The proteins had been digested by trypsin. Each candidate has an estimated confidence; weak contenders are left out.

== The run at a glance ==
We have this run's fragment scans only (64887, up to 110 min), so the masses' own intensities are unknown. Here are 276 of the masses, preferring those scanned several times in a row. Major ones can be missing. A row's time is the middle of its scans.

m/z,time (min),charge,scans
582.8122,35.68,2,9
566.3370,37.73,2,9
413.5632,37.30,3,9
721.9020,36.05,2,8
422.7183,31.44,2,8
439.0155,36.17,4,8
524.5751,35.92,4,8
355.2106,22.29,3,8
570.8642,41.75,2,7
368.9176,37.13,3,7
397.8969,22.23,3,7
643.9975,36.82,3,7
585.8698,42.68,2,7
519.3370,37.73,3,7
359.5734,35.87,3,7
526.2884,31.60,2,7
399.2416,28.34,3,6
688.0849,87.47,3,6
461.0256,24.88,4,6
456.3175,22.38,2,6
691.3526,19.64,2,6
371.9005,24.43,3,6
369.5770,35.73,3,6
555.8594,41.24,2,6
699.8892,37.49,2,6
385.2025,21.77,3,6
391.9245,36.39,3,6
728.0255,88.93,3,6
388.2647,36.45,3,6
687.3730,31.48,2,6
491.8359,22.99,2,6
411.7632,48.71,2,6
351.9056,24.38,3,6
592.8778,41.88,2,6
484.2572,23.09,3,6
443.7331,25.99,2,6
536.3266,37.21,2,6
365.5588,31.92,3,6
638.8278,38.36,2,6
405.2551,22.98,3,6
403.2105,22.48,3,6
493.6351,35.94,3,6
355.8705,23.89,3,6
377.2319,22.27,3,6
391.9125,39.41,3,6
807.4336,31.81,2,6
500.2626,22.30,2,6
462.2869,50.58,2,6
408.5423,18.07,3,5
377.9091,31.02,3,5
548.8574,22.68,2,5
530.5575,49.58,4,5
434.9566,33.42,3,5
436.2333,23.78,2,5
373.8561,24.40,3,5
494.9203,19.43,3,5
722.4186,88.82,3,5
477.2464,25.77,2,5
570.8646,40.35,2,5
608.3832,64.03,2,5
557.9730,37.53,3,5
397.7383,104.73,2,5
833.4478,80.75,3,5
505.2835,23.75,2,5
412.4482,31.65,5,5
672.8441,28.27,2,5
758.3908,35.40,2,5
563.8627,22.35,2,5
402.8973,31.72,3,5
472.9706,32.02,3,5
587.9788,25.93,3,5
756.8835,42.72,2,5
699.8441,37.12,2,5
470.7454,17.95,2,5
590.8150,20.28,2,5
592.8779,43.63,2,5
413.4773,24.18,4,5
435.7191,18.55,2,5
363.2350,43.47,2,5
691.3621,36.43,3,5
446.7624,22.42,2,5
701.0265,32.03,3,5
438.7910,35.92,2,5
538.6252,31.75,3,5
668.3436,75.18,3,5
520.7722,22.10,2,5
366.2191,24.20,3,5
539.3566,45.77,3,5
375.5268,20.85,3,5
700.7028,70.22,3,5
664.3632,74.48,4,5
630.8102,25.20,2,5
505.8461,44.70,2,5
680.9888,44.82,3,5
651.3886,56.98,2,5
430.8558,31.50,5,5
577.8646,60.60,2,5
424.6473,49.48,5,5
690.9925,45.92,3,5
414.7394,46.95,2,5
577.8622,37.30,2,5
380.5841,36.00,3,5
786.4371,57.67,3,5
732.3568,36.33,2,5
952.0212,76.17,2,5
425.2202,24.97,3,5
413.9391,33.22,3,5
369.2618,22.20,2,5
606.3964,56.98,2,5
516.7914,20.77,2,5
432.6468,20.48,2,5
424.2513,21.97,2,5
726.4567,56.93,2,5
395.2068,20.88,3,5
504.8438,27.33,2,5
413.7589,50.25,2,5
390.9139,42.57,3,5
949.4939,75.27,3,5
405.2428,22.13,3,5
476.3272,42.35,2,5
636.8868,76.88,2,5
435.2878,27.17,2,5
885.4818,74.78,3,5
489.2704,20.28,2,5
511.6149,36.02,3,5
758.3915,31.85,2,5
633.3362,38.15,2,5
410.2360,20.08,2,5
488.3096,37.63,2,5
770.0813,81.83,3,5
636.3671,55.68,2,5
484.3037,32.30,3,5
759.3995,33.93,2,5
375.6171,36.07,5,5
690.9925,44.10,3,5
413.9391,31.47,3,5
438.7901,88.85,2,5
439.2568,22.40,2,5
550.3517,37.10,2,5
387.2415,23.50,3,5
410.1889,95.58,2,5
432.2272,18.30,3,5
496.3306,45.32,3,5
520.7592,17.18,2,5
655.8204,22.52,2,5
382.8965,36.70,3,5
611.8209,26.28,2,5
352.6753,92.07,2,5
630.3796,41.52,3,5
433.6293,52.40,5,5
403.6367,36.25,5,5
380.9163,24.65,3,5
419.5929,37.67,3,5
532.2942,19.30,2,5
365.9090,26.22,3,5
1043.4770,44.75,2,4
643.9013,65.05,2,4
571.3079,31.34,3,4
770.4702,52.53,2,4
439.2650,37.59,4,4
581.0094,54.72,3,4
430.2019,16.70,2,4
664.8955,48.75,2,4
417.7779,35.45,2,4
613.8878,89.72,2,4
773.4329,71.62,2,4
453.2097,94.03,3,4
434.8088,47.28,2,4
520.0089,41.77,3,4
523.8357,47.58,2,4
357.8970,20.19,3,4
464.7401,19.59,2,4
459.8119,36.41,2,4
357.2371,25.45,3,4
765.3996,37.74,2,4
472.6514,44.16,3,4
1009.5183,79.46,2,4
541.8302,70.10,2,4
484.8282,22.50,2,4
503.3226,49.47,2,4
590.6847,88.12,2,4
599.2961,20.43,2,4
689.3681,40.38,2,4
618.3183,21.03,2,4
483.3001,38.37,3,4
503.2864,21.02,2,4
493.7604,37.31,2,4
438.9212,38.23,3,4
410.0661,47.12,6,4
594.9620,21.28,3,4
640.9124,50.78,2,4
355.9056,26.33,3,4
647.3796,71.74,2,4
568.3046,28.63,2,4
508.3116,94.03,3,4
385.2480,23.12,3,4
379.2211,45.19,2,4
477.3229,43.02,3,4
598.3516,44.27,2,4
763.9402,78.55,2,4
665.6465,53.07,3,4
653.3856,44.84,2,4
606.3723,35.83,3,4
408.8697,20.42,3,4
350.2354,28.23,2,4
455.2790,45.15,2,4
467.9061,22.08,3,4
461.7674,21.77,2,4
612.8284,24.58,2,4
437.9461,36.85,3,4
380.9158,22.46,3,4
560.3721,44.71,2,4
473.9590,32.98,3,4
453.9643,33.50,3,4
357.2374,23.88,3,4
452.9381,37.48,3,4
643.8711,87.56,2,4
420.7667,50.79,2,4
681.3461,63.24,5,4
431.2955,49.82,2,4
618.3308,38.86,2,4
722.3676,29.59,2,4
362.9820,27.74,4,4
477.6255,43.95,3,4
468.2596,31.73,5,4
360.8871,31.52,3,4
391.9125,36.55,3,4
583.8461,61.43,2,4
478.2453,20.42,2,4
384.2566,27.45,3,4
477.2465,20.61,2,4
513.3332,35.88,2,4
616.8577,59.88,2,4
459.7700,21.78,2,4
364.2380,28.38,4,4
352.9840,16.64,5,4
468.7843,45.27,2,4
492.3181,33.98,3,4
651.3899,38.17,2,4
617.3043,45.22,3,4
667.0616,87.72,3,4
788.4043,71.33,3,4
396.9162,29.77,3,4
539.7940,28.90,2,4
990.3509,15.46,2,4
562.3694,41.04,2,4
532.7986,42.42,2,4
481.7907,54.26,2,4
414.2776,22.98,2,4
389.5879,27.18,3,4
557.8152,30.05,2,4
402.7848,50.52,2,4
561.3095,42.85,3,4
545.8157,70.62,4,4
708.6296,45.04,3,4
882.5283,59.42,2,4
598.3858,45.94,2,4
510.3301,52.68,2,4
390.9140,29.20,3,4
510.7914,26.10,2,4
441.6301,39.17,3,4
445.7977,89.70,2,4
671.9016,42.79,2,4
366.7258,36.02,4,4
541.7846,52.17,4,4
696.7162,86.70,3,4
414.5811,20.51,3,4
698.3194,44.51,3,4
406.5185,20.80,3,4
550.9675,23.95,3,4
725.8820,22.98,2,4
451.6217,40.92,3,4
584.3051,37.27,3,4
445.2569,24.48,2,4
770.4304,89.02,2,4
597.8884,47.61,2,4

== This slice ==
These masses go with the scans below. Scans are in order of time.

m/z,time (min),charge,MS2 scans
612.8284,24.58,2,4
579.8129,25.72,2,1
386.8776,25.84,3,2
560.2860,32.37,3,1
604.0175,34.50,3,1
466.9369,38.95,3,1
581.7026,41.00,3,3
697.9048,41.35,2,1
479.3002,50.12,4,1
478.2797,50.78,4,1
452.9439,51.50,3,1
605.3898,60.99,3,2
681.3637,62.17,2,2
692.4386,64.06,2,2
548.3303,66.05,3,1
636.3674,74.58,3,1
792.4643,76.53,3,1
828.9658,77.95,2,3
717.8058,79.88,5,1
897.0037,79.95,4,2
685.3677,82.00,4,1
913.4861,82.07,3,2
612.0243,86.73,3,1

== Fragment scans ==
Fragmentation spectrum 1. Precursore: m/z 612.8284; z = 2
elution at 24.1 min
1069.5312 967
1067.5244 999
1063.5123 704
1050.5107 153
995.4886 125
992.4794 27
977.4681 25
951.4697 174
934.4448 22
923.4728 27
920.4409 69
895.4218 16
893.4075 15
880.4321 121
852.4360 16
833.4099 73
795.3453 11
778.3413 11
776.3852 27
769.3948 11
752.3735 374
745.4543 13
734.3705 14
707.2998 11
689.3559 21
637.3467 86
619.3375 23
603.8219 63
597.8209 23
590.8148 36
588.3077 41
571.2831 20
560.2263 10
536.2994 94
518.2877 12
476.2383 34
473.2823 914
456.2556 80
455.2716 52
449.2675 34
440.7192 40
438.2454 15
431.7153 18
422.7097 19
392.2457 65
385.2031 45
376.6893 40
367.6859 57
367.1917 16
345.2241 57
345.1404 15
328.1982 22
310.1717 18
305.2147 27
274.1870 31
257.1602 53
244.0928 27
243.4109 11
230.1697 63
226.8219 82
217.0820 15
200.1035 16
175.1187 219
Possible sequences: {"[TMTpro]-SGSTDQAVR": "99%"}
Fragment matches: 175.12 = y1, 200.10 = internal QA, 217.08 = internal TD, 244.09 = internal DQ, 257.16 = y2-NH3, 274.19 = y2, 305.21 = tag ion, 328.20 = y3-NH3, 345.14 = internal TDQ, 345.22 = y3, 392.25 = b1, 449.27 = b2, 455.27 = y4-H2O, 456.26 = y4-NH3, 473.28 = y4, 518.29 = b3-H2O, 536.30 = b3, 571.28 = y5-NH3, 588.31 = y5, 603.82 = p-H2O++, 619.34 = b4-H2O, 637.35 = b4, 689.36 = y6, 752.37 = b5, 776.39 = y7, 833.41 = y8, 852.44 = a6, 880.43 = b6, 923.47 = a7, 934.44 = b7-NH3, 951.47 = b7

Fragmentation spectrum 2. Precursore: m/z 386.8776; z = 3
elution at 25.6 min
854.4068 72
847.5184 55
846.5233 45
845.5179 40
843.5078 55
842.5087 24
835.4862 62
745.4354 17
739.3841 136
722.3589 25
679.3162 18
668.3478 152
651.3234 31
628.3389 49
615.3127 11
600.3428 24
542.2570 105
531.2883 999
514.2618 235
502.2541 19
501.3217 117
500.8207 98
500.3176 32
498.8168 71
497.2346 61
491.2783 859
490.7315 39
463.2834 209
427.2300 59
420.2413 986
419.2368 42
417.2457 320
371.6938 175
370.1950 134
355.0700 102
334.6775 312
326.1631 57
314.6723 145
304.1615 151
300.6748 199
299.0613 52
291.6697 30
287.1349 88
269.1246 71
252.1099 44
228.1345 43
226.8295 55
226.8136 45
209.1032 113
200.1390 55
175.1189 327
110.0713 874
Possible sequences: {"[TMTpro]-DAHNLER": "99%"}
Fragment matches: 110.07 = imm. H, 175.12 = y1, 200.14 = internal NL-CO, 209.10 = internal AH, 228.13 = internal NL, 252.11 = internal HN, 287.13 = y2-NH3, 304.16 = y2, 314.67 = b3++, 326.16 = y5-NH3++, 334.68 = y5++, 370.20 = y6++, 371.69 = b4++, 417.25 = y3, 420.24 = b1, 463.28 = a2, 491.28 = b2, 514.26 = y4-NH3, 531.29 = y4, 600.34 = a3, 628.34 = b3, 651.32 = y5-NH3, 668.35 = y5, 722.36 = y6-NH3, 739.38 = y6

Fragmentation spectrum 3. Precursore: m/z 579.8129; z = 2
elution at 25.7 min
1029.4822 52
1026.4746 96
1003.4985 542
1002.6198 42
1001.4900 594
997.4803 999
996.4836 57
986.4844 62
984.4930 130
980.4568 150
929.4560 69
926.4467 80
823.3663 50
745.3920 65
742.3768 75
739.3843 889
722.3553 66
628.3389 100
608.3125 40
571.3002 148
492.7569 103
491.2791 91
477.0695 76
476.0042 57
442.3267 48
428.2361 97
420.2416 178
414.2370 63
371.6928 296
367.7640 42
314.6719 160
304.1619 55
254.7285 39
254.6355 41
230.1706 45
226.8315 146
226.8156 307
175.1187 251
The same neutral mass as scan 2, in a different charge state and at about the same time. Recurring here: that scan's b1, b2, b3, b4++, y1, y2 and y6.
Possible sequences: {"[TMTpro]-DAHNLER": "99%"}
Fragment matches: 175.12 = y1, 304.16 = y2, 371.69 = b4++, 420.24 = b1, 428.24 = b5++, 491.28 = b2, 492.76 = b6++, 571.30 = p-NH3++, 628.34 = b3, 722.36 = y6-NH3, 739.38 = y6, 742.38 = b4

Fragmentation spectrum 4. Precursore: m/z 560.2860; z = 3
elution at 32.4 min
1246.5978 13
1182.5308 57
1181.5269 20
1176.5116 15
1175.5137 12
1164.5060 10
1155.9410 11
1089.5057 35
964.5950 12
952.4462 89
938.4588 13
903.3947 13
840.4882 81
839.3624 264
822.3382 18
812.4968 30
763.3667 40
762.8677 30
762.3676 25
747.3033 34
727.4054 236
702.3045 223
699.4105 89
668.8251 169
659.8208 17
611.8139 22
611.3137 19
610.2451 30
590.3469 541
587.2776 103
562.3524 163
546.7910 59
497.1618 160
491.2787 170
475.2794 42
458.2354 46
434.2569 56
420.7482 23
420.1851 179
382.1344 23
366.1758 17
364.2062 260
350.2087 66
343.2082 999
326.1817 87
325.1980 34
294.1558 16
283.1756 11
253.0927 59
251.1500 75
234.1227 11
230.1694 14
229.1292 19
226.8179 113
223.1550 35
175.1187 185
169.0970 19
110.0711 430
Possible sequences: {"[TMTpro]-EGVHLHDEDPAR": "99%"}
Fragment matches: 110.07 = imm. H, 169.10 = internal PA, 175.12 = y1, 223.16 = internal HL-CO, 229.13 = y2-NH3, 251.15 = internal HL, 253.09 = internal HD, 294.16 = internal GVH, 325.20 = y3-H2O, 326.18 = y3-NH3, 343.21 = y3, 364.21 = b4++, 366.18 = internal LHD, 382.13 = internal HDE, 420.19 = y7++, 420.75 = b5++, 434.26 = b1, 458.24 = y4, 491.28 = b2, 497.16 = internal HDED, 546.79 = b7++, 562.35 = a3, 587.28 = y5, 590.35 = b3, 611.31 = b8++, 611.81 = b8++ 13C, 659.82 = b9-H2O++, 668.83 = b9++, 699.41 = a4, 702.30 = y6, 727.41 = b4, 812.50 = a5, 822.34 = y7-NH3, 839.36 = y7, 840.49 = b5, 952.45 = y8, 1089.51 = y9

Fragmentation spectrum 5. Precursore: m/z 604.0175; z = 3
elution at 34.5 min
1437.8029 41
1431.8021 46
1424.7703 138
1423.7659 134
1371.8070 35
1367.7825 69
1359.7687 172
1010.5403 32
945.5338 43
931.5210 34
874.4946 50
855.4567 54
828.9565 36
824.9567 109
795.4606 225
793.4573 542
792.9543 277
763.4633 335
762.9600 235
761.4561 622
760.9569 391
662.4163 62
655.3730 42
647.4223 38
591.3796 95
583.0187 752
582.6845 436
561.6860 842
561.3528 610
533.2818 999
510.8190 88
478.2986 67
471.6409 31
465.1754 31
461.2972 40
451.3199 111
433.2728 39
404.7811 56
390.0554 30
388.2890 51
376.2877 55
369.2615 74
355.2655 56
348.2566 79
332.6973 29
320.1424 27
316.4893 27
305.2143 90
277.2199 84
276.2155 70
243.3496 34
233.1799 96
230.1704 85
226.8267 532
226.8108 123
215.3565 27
Possible sequences: {"[TMTpro]-K[TMTpro]AM[Oxidation]EAGM[Oxidation]K[TMTpro]": "90%"}
Fragment matches: 305.21 = tag ion, 369.26 = b1++, 404.78 = b2++, 451.32 = y1, 478.30 = b3++, 582.68 = p-CH4SO+++, 583.02 = p-CH4SO+++ 13C, 591.38 = y3-CH4SO, 655.37 = y3, 662.42 = y4-CH4SO, 855.46 = y5

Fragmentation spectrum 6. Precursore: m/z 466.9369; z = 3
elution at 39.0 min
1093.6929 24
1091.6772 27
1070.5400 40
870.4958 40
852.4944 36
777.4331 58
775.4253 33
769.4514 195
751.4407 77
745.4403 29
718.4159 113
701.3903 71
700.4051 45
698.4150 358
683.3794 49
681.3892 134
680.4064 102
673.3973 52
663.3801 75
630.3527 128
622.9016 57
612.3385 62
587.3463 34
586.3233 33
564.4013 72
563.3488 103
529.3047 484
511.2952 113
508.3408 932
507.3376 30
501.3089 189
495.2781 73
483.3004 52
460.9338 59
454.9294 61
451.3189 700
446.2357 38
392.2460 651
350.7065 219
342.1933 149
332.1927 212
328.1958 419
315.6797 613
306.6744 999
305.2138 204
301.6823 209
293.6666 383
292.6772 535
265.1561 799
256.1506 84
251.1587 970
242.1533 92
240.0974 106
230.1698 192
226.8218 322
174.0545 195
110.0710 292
Possible sequences: {"[TMTpro]-SHTAW[Trp->Kynurenin]GK[TMTpro]": "90%"}
Fragment matches: 110.07 = imm. H, 256.15 = b2-H2O++, 265.16 = b2++, 305.21 = tag ion, 306.67 = b3-H2O++, 315.68 = b3++, 342.19 = b4-H2O++, 392.25 = b1, 446.24 = b5++, 451.32 = y1, 460.93 = p-H2O+++, 495.28 = y6-H2O++, 501.31 = a2, 508.34 = y2, 511.30 = b2-H2O, 529.30 = b2, 612.34 = b3-H2O, 630.35 = b3, 673.40 = a4, 680.41 = y3-H2O, 681.39 = y3-NH3, 683.38 = b4-H2O, 698.42 = y3, 701.39 = b4, 751.44 = y4-H2O, 769.45 = y4, 852.49 = y5-H2O, 870.50 = y5

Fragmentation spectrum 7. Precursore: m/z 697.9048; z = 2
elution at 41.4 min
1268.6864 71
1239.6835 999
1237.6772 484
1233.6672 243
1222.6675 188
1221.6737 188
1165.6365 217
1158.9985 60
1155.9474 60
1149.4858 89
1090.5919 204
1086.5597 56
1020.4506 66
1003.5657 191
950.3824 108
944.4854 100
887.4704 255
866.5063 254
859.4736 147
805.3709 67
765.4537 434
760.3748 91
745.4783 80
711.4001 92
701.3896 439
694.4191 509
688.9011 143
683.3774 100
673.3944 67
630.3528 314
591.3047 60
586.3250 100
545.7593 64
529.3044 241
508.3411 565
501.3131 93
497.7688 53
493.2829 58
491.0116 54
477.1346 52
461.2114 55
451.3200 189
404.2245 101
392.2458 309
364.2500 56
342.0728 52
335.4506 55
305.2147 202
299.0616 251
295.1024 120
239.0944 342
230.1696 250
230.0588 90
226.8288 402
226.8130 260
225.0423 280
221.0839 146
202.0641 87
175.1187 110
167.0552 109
Relative to scan 6, this peptide measures about 3.99 Da lighter. Shared peaks include scan 6's b1, b2, b3, b4, y1 and y2. Moved by the same mass: scan 6's y3 to 694.42, y4 to 765.45, y5 to 866.51.
Possible sequences: {"[TMTpro]-SHTAWGK[TMTpro]": "99%"}
Fragment matches: 305.21 = tag ion, 364.25 = a1, 392.25 = b1, 451.32 = y1, 493.28 = y6-H2O++, 501.31 = a2, 508.34 = y2, 529.30 = b2, 630.35 = b3, 673.39 = a4, 683.38 = b4-H2O, 688.90 = p-H2O++, 694.42 = y3, 701.39 = b4, 765.45 = y4, 859.47 = a5, 866.51 = y5, 887.47 = b5, 944.49 = b6, 1003.57 = y6

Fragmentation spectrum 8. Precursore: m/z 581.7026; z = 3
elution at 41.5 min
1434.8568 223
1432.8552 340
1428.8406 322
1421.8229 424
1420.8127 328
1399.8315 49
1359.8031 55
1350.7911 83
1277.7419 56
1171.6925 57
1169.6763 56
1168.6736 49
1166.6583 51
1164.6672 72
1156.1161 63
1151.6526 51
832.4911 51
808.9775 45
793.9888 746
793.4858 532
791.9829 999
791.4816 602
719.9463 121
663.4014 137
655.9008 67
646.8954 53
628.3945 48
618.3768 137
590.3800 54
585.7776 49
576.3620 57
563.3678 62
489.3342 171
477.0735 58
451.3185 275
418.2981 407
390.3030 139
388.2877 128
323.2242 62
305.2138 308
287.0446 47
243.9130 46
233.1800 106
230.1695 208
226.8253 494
Possible sequences: {"[TMTpro]-IAENQK[TMTpro]K[TMTpro]": "85%", "another sequence or form": "15%"}
Fragment matches: 305.21 = tag ion, 390.30 = a1, 418.30 = b1, 451.32 = y1, 489.33 = b2, 563.37 = y4++, 590.38 = a3, 618.38 = b3, 646.90 = b6++, 663.40 = y6++

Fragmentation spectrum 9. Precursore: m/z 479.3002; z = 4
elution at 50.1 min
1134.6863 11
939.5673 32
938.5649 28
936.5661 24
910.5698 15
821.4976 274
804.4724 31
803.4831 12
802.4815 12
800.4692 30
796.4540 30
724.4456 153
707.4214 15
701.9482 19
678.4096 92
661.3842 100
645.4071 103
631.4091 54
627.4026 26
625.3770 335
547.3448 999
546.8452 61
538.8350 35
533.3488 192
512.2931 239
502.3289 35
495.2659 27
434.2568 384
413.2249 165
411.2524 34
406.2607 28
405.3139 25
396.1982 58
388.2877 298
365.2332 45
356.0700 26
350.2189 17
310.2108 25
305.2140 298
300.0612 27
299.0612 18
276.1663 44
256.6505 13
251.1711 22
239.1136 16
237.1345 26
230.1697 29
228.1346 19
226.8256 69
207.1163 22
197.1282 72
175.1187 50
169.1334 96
Possible sequences: {"[TMTpro]-ELNK[TMTpro]PVIVHTR": "99%"}
Fragment matches: 169.13 = internal PV-CO, 175.12 = y1, 197.13 = internal PV, 207.12 = y3++, 228.13 = internal LN, 237.13 = internal VH, 239.11 = internal HT, 256.65 = y4++, 276.17 = y2, 305.21 = tag ion, 310.21 = internal PVI, 350.22 = internal IVH, 396.20 = y3-NH3, 406.26 = a1, 411.25 = y7++, 413.22 = y3, 434.26 = b1, 495.27 = y4-NH3, 512.29 = y4, 538.84 = b4-NH3++, 547.34 = b2, 625.38 = y5, 627.40 = y8++, 645.41 = b6++, 661.38 = b3, 701.95 = b7++, 707.42 = y6-NH3, 724.45 = y6, 803.48 = y7-H2O, 804.47 = y7-NH3, 821.50 = y7

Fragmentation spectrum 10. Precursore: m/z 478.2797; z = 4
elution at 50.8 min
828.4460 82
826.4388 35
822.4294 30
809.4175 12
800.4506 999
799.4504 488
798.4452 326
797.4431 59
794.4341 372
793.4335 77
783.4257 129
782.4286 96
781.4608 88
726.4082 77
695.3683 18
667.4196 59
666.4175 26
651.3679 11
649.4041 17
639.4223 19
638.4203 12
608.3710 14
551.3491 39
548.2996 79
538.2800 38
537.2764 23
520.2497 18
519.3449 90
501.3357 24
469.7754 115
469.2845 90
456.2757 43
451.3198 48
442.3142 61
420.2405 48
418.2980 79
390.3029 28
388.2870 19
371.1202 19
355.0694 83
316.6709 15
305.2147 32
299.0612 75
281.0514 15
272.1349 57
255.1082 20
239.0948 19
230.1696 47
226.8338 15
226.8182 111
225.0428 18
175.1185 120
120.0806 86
Possible sequences: {"[TMTpro]-DQFNSMK[TMTpro]K[TMTpro]": "90%"}
Fragment matches: 120.08 = imm. F, 305.21 = tag ion, 420.24 = b1, 442.31 = y2++, 451.32 = y1, 548.30 = b2, 551.35 = y4++, 608.37 = y5++, 695.37 = b3, 809.42 = b4

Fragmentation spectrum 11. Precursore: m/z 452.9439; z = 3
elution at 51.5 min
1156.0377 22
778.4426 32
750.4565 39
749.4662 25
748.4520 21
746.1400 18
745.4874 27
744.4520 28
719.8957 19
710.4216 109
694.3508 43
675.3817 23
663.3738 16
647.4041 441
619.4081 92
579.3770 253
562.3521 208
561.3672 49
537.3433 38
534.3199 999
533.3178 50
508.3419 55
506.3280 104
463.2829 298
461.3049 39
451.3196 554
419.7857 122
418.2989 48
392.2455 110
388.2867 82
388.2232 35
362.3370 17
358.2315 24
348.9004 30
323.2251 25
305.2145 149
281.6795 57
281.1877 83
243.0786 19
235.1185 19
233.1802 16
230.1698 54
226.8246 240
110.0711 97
Possible sequences: {"[TMTpro]-SAAIMQK[TMTpro]": "99%"}
Fragment matches: 281.68 = y2-NH3++, 305.21 = tag ion, 392.25 = b1, 451.32 = y1, 463.28 = b2, 506.33 = a3, 534.32 = b3, 561.37 = y2-H2O, 562.35 = y2-NH3, 579.38 = y2, 619.41 = a4, 647.40 = b4, 710.42 = y3, 778.44 = b5

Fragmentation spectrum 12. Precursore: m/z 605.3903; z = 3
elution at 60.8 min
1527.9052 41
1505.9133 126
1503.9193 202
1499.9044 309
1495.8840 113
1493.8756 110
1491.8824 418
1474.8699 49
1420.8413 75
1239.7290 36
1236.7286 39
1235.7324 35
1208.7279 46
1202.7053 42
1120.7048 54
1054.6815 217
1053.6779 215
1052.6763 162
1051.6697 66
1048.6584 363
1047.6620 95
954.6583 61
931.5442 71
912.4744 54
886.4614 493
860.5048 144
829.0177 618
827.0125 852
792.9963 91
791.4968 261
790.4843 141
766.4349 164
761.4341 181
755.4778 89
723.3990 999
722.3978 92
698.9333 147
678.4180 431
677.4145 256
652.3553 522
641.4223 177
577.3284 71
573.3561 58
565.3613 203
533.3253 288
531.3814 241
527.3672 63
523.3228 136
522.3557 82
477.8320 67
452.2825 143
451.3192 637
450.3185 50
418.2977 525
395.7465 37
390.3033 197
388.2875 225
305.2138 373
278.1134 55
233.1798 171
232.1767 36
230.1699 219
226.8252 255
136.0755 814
Possible sequences: {"[TMTpro]-LDVEVAK[TMTpro]K[TMTpro]": "99%"}
Fragment matches: 305.21 = tag ion, 390.30 = a1, 418.30 = b1, 451.32 = y1, 477.83 = y3++, 527.37 = y4++, 533.33 = b2, 641.42 = y6++, 698.93 = y7++, 761.43 = b4, 860.50 = b5, 931.54 = b6, 954.66 = y3

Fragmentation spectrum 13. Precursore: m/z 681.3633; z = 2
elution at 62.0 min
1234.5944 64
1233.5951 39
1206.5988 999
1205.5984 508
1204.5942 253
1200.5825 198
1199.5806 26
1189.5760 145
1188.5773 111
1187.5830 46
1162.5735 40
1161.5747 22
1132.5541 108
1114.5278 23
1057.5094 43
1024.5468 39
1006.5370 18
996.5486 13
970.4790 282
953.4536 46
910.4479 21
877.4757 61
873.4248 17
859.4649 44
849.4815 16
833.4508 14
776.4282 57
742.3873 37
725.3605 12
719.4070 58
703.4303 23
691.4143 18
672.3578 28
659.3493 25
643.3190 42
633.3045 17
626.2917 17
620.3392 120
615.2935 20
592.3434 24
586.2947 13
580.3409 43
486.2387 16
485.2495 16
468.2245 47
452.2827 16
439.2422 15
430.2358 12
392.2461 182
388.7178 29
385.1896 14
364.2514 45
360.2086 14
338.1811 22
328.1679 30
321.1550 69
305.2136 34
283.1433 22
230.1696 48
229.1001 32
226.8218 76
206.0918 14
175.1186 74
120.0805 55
Possible sequences: {"[TMTpro]-SPMVGTFYR": "99%"}
Fragment matches: 120.08 = imm. F, 175.12 = y1, 305.21 = tag ion, 321.16 = y2-NH3, 328.17 = internal PMV, 338.18 = y2, 364.25 = a1, 385.19 = internal PMVG, 392.25 = b1, 468.22 = y3-NH3, 485.25 = y3, 486.24 = internal PMVGT, 586.29 = y4, 592.34 = a3, 620.34 = b3, 626.29 = y5-NH3, 633.30 = internal PMVGTF, 643.32 = y5, 672.36 = p-H2O++, 691.41 = a4, 719.41 = b4, 725.36 = y6-NH3, 742.39 = y6, 776.43 = b5, 849.48 = a6, 859.46 = b6-H2O, 873.42 = y7, 877.48 = b6, 953.45 = y8-NH3, 970.48 = y8, 996.55 = a7, 1006.54 = b7-H2O, 1024.55 = b7

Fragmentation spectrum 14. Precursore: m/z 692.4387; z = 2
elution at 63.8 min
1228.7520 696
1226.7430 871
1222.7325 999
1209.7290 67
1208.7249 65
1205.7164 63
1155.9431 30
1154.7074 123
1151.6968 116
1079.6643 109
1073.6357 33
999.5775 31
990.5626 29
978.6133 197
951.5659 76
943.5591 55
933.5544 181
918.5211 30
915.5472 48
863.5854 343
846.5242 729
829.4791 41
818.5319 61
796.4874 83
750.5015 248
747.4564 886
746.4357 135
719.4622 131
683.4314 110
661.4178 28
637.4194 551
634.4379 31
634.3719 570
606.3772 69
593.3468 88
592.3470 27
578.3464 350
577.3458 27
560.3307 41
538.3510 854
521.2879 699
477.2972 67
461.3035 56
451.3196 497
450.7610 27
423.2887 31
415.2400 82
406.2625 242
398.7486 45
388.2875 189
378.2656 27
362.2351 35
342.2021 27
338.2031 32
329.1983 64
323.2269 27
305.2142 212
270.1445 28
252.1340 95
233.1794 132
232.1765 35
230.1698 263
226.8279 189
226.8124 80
Possible sequences: {"[TMTpro]-TDLLVSK[TMTpro]": "99%"}
Fragment matches: 305.21 = tag ion, 342.20 = internal DLL, 378.27 = a1, 406.26 = b1, 423.29 = y5-H2O++, 451.32 = y1, 521.29 = b2, 538.35 = y2, 606.38 = a3, 634.37 = b3, 637.42 = y3, 683.43 = p-H2O++, 719.46 = a4, 747.46 = b4, 750.50 = y4, 818.53 = a5, 846.52 = b5, 863.59 = y5, 915.55 = b6-H2O, 933.55 = b6, 978.61 = y6

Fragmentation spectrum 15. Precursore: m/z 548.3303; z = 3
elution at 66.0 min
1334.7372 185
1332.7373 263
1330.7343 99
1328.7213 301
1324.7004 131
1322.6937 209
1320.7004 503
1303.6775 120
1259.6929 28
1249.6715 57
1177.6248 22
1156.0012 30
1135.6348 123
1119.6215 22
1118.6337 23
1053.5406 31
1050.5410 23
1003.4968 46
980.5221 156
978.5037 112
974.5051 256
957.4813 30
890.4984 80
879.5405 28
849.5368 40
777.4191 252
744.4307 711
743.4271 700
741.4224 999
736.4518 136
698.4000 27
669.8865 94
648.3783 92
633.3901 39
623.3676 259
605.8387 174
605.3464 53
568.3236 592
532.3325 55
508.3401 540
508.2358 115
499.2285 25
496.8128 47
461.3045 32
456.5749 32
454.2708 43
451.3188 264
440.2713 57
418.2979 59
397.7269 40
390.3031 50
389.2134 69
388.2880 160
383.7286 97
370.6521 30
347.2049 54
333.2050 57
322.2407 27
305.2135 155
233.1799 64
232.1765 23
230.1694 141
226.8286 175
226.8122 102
Possible sequences: {"[TMTpro]-GFREILDGK[TMTpro]": "99%"}
Fragment matches: 305.21 = tag ion, 333.21 = b3++, 389.21 = b4-NH3++, 397.73 = b4++, 451.32 = y1, 454.27 = b5++, 508.34 = y2, 568.32 = b7++, 623.37 = y3, 648.38 = b3-NH3, 736.45 = y4, 777.42 = b4-NH3, 849.54 = y5, 890.50 = b5-NH3, 1135.63 = b7

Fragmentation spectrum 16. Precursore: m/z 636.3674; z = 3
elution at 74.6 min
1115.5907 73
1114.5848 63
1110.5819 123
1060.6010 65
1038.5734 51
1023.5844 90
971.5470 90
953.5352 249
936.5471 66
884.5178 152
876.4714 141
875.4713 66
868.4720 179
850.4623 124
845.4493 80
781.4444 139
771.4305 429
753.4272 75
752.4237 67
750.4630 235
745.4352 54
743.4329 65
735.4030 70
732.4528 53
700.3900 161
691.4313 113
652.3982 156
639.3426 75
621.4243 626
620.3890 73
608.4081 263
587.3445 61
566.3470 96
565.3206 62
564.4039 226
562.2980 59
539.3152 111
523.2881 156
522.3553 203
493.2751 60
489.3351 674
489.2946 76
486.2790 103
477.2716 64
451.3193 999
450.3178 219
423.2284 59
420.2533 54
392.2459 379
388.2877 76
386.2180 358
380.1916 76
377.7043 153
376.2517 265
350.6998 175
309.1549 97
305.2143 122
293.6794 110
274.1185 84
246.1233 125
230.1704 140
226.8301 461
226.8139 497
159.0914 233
Possible sequences: {"[TMTpro]-SPPNAISWEGLK[TMTpro]": "99%"}
Fragment matches: 159.09 = imm. W, 305.21 = tag ion, 309.15 = internal PPN, 380.19 = internal PPNA, 392.25 = b1, 451.32 = y1, 489.29 = b2, 493.28 = internal PPNAI, 564.40 = y2, 621.42 = y3, 700.39 = b4, 732.45 = y4-H2O, 743.43 = a5, 750.46 = y4, 753.43 = b5-H2O, 771.43 = b5, 884.52 = b6, 936.55 = y5, 953.54 = b7-H2O, 971.55 = b7, 1023.58 = y6

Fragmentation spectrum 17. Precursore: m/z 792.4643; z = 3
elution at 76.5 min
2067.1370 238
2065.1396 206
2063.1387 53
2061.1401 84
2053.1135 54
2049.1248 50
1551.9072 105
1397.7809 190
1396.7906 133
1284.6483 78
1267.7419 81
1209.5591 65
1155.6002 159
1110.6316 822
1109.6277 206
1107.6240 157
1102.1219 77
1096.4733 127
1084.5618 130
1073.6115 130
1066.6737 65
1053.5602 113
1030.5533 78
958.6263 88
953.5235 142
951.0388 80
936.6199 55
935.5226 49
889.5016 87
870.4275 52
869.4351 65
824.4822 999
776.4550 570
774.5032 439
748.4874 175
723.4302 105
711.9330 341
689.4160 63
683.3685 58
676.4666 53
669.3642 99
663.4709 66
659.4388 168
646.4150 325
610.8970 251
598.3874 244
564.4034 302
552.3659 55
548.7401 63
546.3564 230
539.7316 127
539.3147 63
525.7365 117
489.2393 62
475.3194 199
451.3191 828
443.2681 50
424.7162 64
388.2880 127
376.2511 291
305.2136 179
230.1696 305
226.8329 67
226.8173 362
Possible sequences: {"[TMTpro]-AVALK[TMTpro]EAMEPEFK[TMTpro]": "99%"}
Fragment matches: 305.21 = tag ion, 376.25 = b1, 451.32 = y1, 475.32 = b2, 546.36 = b3, 598.39 = y2, 610.90 = b6++, 646.42 = b7++, 659.44 = b4, 711.93 = b8++, 776.46 = b9++, 824.48 = y4, 889.50 = b11++, 935.52 = y5-H2O, 951.04 = y11++, 953.52 = y5, 1084.56 = y6, 1155.60 = y7, 1284.65 = y8, 1551.91 = b9

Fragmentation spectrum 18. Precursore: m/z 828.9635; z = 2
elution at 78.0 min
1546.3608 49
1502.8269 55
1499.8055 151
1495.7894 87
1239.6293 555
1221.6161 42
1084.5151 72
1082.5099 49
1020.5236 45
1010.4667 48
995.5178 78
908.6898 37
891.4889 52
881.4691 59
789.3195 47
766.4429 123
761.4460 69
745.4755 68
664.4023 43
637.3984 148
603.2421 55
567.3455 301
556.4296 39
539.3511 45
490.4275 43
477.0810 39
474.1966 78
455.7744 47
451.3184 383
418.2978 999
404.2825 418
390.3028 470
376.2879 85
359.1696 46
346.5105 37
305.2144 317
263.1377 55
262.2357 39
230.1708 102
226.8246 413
Possible sequences: {"[TMTpro]-IPFNDEWK[TMTpro]": "99%"}
Fragment matches: 305.21 = tag ion, 359.17 = internal PFN, 390.30 = a1, 418.30 = b1, 451.32 = y1, 474.20 = internal PFND, 603.24 = internal PFNDE, 637.40 = y2, 766.44 = y3, 789.32 = internal PFNDEW, 881.47 = y4, 891.49 = b5, 995.52 = y5, 1020.52 = b6, 1221.62 = y7-H2O, 1239.63 = y7

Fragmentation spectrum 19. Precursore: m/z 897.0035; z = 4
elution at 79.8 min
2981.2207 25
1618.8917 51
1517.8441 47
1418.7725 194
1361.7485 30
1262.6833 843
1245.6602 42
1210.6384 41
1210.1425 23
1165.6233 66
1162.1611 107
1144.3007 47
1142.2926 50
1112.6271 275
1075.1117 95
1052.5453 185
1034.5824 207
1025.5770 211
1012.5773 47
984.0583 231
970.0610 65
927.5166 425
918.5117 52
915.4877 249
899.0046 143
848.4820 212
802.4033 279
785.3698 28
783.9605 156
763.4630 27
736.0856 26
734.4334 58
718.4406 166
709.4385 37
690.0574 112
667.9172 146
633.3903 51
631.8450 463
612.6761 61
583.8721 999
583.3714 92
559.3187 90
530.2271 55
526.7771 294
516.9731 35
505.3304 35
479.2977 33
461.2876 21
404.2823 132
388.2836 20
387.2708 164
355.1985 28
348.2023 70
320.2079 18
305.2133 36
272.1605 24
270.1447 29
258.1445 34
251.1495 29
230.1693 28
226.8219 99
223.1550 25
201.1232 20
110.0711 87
Possible sequences: {"[TMTpro]-VTGATK[TMTpro]PATMETGLTVGVPLHINEGDVLR": "99%"}
Fragment matches: 110.07 = imm. H, 201.12 = internal TV, 223.16 = internal LH-CO, 251.15 = internal LH, 258.14 = internal TVG, 270.14 = internal PAT, 272.16 = internal TGL, 305.21 = tag ion, 348.20 = internal PLH, 387.27 = y3, 404.28 = b1, 461.29 = internal PLHI, 505.33 = b2, 526.78 = y9++, 530.23 = internal PATME, 559.32 = y5, 583.87 = b6++, 631.85 = y11++, 633.39 = b4, 667.92 = b8++, 709.44 = b9-H2O++, 718.44 = b9++, 734.43 = b5, 783.96 = b10++, 785.37 = y7-NH3, 802.40 = y7, 848.48 = b11++, 899.00 = b12++, 915.49 = y8, 918.51 = b13-H2O++, 927.52 = b13++, 984.06 = b14++, 1025.58 = b15-H2O++, 1034.58 = b15++, 1052.55 = y9, 1075.11 = b16-H2O++, 1112.63 = b17++, 1162.16 = b18++, 1165.62 = y10, 1210.14 = y23++, 1210.64 = y23++ 13C, 1245.66 = y11-NH3, 1262.68 = y11, 1361.75 = y12, 1418.77 = y13, 1517.84 = y14, 1618.89 = y15

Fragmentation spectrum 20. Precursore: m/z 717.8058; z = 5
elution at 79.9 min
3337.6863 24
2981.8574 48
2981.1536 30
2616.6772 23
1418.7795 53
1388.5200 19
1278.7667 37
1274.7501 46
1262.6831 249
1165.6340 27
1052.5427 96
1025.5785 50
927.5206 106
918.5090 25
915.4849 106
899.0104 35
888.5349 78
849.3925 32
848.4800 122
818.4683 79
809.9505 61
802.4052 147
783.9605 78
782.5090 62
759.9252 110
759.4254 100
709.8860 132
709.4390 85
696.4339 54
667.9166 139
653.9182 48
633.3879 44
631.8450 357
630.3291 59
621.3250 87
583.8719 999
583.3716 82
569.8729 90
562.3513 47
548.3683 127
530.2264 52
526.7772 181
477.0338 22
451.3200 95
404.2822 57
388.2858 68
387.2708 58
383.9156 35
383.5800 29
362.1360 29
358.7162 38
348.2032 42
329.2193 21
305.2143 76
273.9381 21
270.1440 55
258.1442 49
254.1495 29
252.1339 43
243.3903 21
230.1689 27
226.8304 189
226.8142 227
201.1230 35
The same neutral mass as scan 19, in a different charge state and at about the same time. Shared peaks include that scan's y7, y8, y9, y9++, y10, y11, y11++ and y13.
Possible sequences: {"[TMTpro]-VTGATK[TMTpro]PATMETGLTVGVPLHINEGDVLR": "99%"}
Fragment matches: 201.12 = internal TV, 252.13 = internal PAT-H2O, 254.15 = internal GVP, 258.14 = internal TVG, 270.14 = internal PAT, 305.21 = tag ion, 348.20 = internal PLH, 362.14 = internal TME, 387.27 = y3, 404.28 = b1, 526.78 = y9++, 530.23 = internal PATME, 562.35 = b3, 583.87 = b6++, 631.85 = y11++, 633.39 = b4, 667.92 = b8++, 709.44 = b9-H2O++, 709.89 = y13++, 759.43 = y14++, 759.93 = y14++ 13C, 783.96 = b10++, 802.41 = y7, 809.95 = y15++, 848.48 = b11++, 899.01 = b12++, 915.48 = y8, 918.51 = b13-H2O++, 927.52 = b13++, 1025.58 = b15-H2O++, 1052.54 = y9, 1165.63 = y10, 1262.68 = y11, 1418.78 = y13

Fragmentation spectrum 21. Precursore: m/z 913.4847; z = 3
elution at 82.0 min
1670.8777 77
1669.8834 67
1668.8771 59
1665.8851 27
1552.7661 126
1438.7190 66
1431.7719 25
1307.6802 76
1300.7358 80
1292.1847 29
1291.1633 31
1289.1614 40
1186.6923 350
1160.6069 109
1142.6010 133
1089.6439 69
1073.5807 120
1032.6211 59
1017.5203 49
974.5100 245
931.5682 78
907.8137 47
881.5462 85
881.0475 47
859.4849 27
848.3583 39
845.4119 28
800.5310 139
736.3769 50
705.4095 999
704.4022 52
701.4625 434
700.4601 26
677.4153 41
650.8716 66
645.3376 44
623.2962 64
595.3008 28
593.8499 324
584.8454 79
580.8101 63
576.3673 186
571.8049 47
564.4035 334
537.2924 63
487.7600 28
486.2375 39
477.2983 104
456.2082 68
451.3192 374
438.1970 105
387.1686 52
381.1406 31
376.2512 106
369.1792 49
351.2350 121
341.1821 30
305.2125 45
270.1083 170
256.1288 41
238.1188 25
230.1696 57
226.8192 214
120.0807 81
Possible sequences: {"[TMTpro]-ATVEPGDVSFMNPGTMVHLK[TMTpro]": "99%"}
Fragment matches: 120.08 = imm. F, 238.12 = internal PGT-H2O, 256.13 = internal PGT, 270.11 = internal PGD, 305.21 = tag ion, 351.24 = y3++, 369.18 = internal PGDV, 376.25 = b1, 387.17 = internal PGTM, 451.32 = y1, 456.21 = internal PGDVS, 477.30 = b2, 486.24 = internal PGTMV, 564.40 = y2, 576.37 = b3, 584.85 = y8-H2O++, 593.85 = y8++, 623.30 = internal PGTMVH, 650.87 = y9++, 677.42 = a4, 701.46 = y3, 705.41 = b4, 800.53 = y4, 859.48 = b6, 907.81 = p-NH3+++, 931.57 = y5, 974.51 = b7, 1017.52 = y16++, 1032.62 = y6, 1073.58 = b8, 1089.64 = y7, 1142.60 = b9-H2O, 1160.61 = b9, 1186.69 = y8, 1300.74 = y9, 1307.68 = b10, 1431.77 = y10, 1438.72 = b11, 1552.77 = b12, 1665.89 = y12

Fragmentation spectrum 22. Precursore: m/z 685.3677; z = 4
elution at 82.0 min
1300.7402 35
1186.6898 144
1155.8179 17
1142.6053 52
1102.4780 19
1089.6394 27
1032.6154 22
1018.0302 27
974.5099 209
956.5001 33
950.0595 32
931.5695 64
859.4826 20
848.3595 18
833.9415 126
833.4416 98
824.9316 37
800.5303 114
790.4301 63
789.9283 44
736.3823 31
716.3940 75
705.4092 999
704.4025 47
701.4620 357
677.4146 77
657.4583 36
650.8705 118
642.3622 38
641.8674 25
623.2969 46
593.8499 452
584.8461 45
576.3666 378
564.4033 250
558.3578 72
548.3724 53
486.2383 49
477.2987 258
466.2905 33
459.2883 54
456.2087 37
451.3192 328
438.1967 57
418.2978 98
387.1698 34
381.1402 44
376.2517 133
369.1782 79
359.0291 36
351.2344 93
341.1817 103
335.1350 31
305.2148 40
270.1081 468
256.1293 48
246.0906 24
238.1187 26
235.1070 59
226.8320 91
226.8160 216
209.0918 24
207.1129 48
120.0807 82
The same neutral mass as scan 21, in a different charge state and at about the same time. The peaks in common include that scan's y4, y5, y6, y7, y8, y8++, y9 and y9++.
Possible sequences: {"[TMTpro]-ATVEPGDVSFMNPGTMVHLK[TMTpro]": "99%"}
Fragment matches: 120.08 = imm. F, 207.11 = internal SF-CO, 235.11 = internal SF, 238.12 = internal PGT-H2O, 246.09 = internal MN, 256.13 = internal PGT, 270.11 = internal PGD, 305.21 = tag ion, 351.23 = y3++, 369.18 = internal PGDV, 376.25 = b1, 387.17 = internal PGTM, 451.32 = y1, 456.21 = internal PGDVS, 459.29 = b2-H2O, 466.29 = y5++, 477.30 = b2, 486.24 = internal PGTMV, 548.37 = a3, 558.36 = b3-H2O, 564.40 = y2, 576.37 = b3, 584.85 = y8-H2O++, 593.85 = y8++, 623.30 = internal PGTMVH, 641.87 = y9-H2O++, 642.36 = y9-NH3++, 650.87 = y9++, 677.41 = a4, 701.46 = y3, 705.41 = b4, 716.39 = y10++, 789.93 = y11++, 790.43 = y11++ 13C, 800.53 = y4, 824.93 = y12-NH3++, 833.44 = y12++, 833.94 = y12++ 13C, 859.48 = b6, 931.57 = y5, 956.50 = b7-H2O, 974.51 = b7, 1032.62 = y6, 1089.64 = y7, 1142.61 = b9-H2O, 1186.69 = y8, 1300.74 = y9

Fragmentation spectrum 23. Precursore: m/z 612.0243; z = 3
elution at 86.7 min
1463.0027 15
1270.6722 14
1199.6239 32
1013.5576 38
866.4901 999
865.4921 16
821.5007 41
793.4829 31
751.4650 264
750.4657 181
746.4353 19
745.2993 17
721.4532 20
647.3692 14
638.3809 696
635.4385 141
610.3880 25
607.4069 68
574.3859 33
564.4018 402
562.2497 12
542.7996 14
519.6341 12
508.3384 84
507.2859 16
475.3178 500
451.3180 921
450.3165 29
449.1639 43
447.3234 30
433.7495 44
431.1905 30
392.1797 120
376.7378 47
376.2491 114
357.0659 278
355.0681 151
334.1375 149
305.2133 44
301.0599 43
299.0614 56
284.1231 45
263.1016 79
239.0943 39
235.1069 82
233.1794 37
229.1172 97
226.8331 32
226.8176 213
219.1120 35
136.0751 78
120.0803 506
Possible sequences: {"[TMTpro]-AVYLDFADAIK[TMTpro]": "99%"}
Fragment matches: 120.08 = imm. F, 136.08 = imm. Y, 219.11 = internal FA, 229.12 = internal LD, 235.11 = internal DF-CO, 263.10 = internal DF, 305.21 = tag ion, 334.14 = internal DFA, 376.25 = b1, 392.18 = internal YLD, 447.32 = a2, 449.16 = internal DFAD, 451.32 = y1, 475.32 = b2, 564.40 = y2, 610.39 = a3, 635.44 = y3, 638.38 = b3, 750.47 = y4, 751.47 = b4, 821.50 = y5, 866.49 = b5, 1013.56 = b6, 1199.62 = b8

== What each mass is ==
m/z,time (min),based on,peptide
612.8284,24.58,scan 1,[TMTpro]-SGSTDQAVR
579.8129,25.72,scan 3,[TMTpro]-DAHNLER
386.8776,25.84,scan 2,[TMTpro]-DAHNLER
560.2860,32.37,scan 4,[TMTpro]-EGVHLHDEDPAR
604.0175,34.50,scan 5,[TMTpro]-K[TMTpro]AM[Oxidation]EAGM[Oxidation]K[TMTpro]
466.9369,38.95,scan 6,[TMTpro]-SHTAW[Trp->Kynurenin]GK[TMTpro]
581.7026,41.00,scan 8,[TMTpro]-IAENQK[TMTpro]K[TMTpro]
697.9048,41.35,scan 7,[TMTpro]-SHTAWGK[TMTpro]
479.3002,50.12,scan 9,[TMTpro]-ELNK[TMTpro]PVIVHTR
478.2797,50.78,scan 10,[TMTpro]-DQFNSMK[TMTpro]K[TMTpro]
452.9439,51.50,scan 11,[TMTpro]-SAAIMQK[TMTpro]
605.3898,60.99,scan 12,[TMTpro]-LDVEVAK[TMTpro]K[TMTpro]
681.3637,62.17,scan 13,[TMTpro]-SPMVGTFYR
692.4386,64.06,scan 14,[TMTpro]-TDLLVSK[TMTpro]
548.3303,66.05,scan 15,[TMTpro]-GFREILDGK[TMTpro]
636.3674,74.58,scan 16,[TMTpro]-SPPNAISWEGLK[TMTpro]
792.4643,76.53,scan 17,[TMTpro]-AVALK[TMTpro]EAMEPEFK[TMTpro]
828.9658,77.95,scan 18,[TMTpro]-IPFNDEWK[TMTpro]
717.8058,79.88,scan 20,[TMTpro]-VTGATK[TMTpro]PATMETGLTVGVPLHINEGDVLR
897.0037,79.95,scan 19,[TMTpro]-VTGATK[TMTpro]PATMETGLTVGVPLHINEGDVLR
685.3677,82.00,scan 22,[TMTpro]-ATVEPGDVSFMNPGTMVHLK[TMTpro]
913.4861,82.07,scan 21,[TMTpro]-ATVEPGDVSFMNPGTMVHLK[TMTpro]
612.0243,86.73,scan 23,[TMTpro]-AVYLDFADAIK[TMTpro]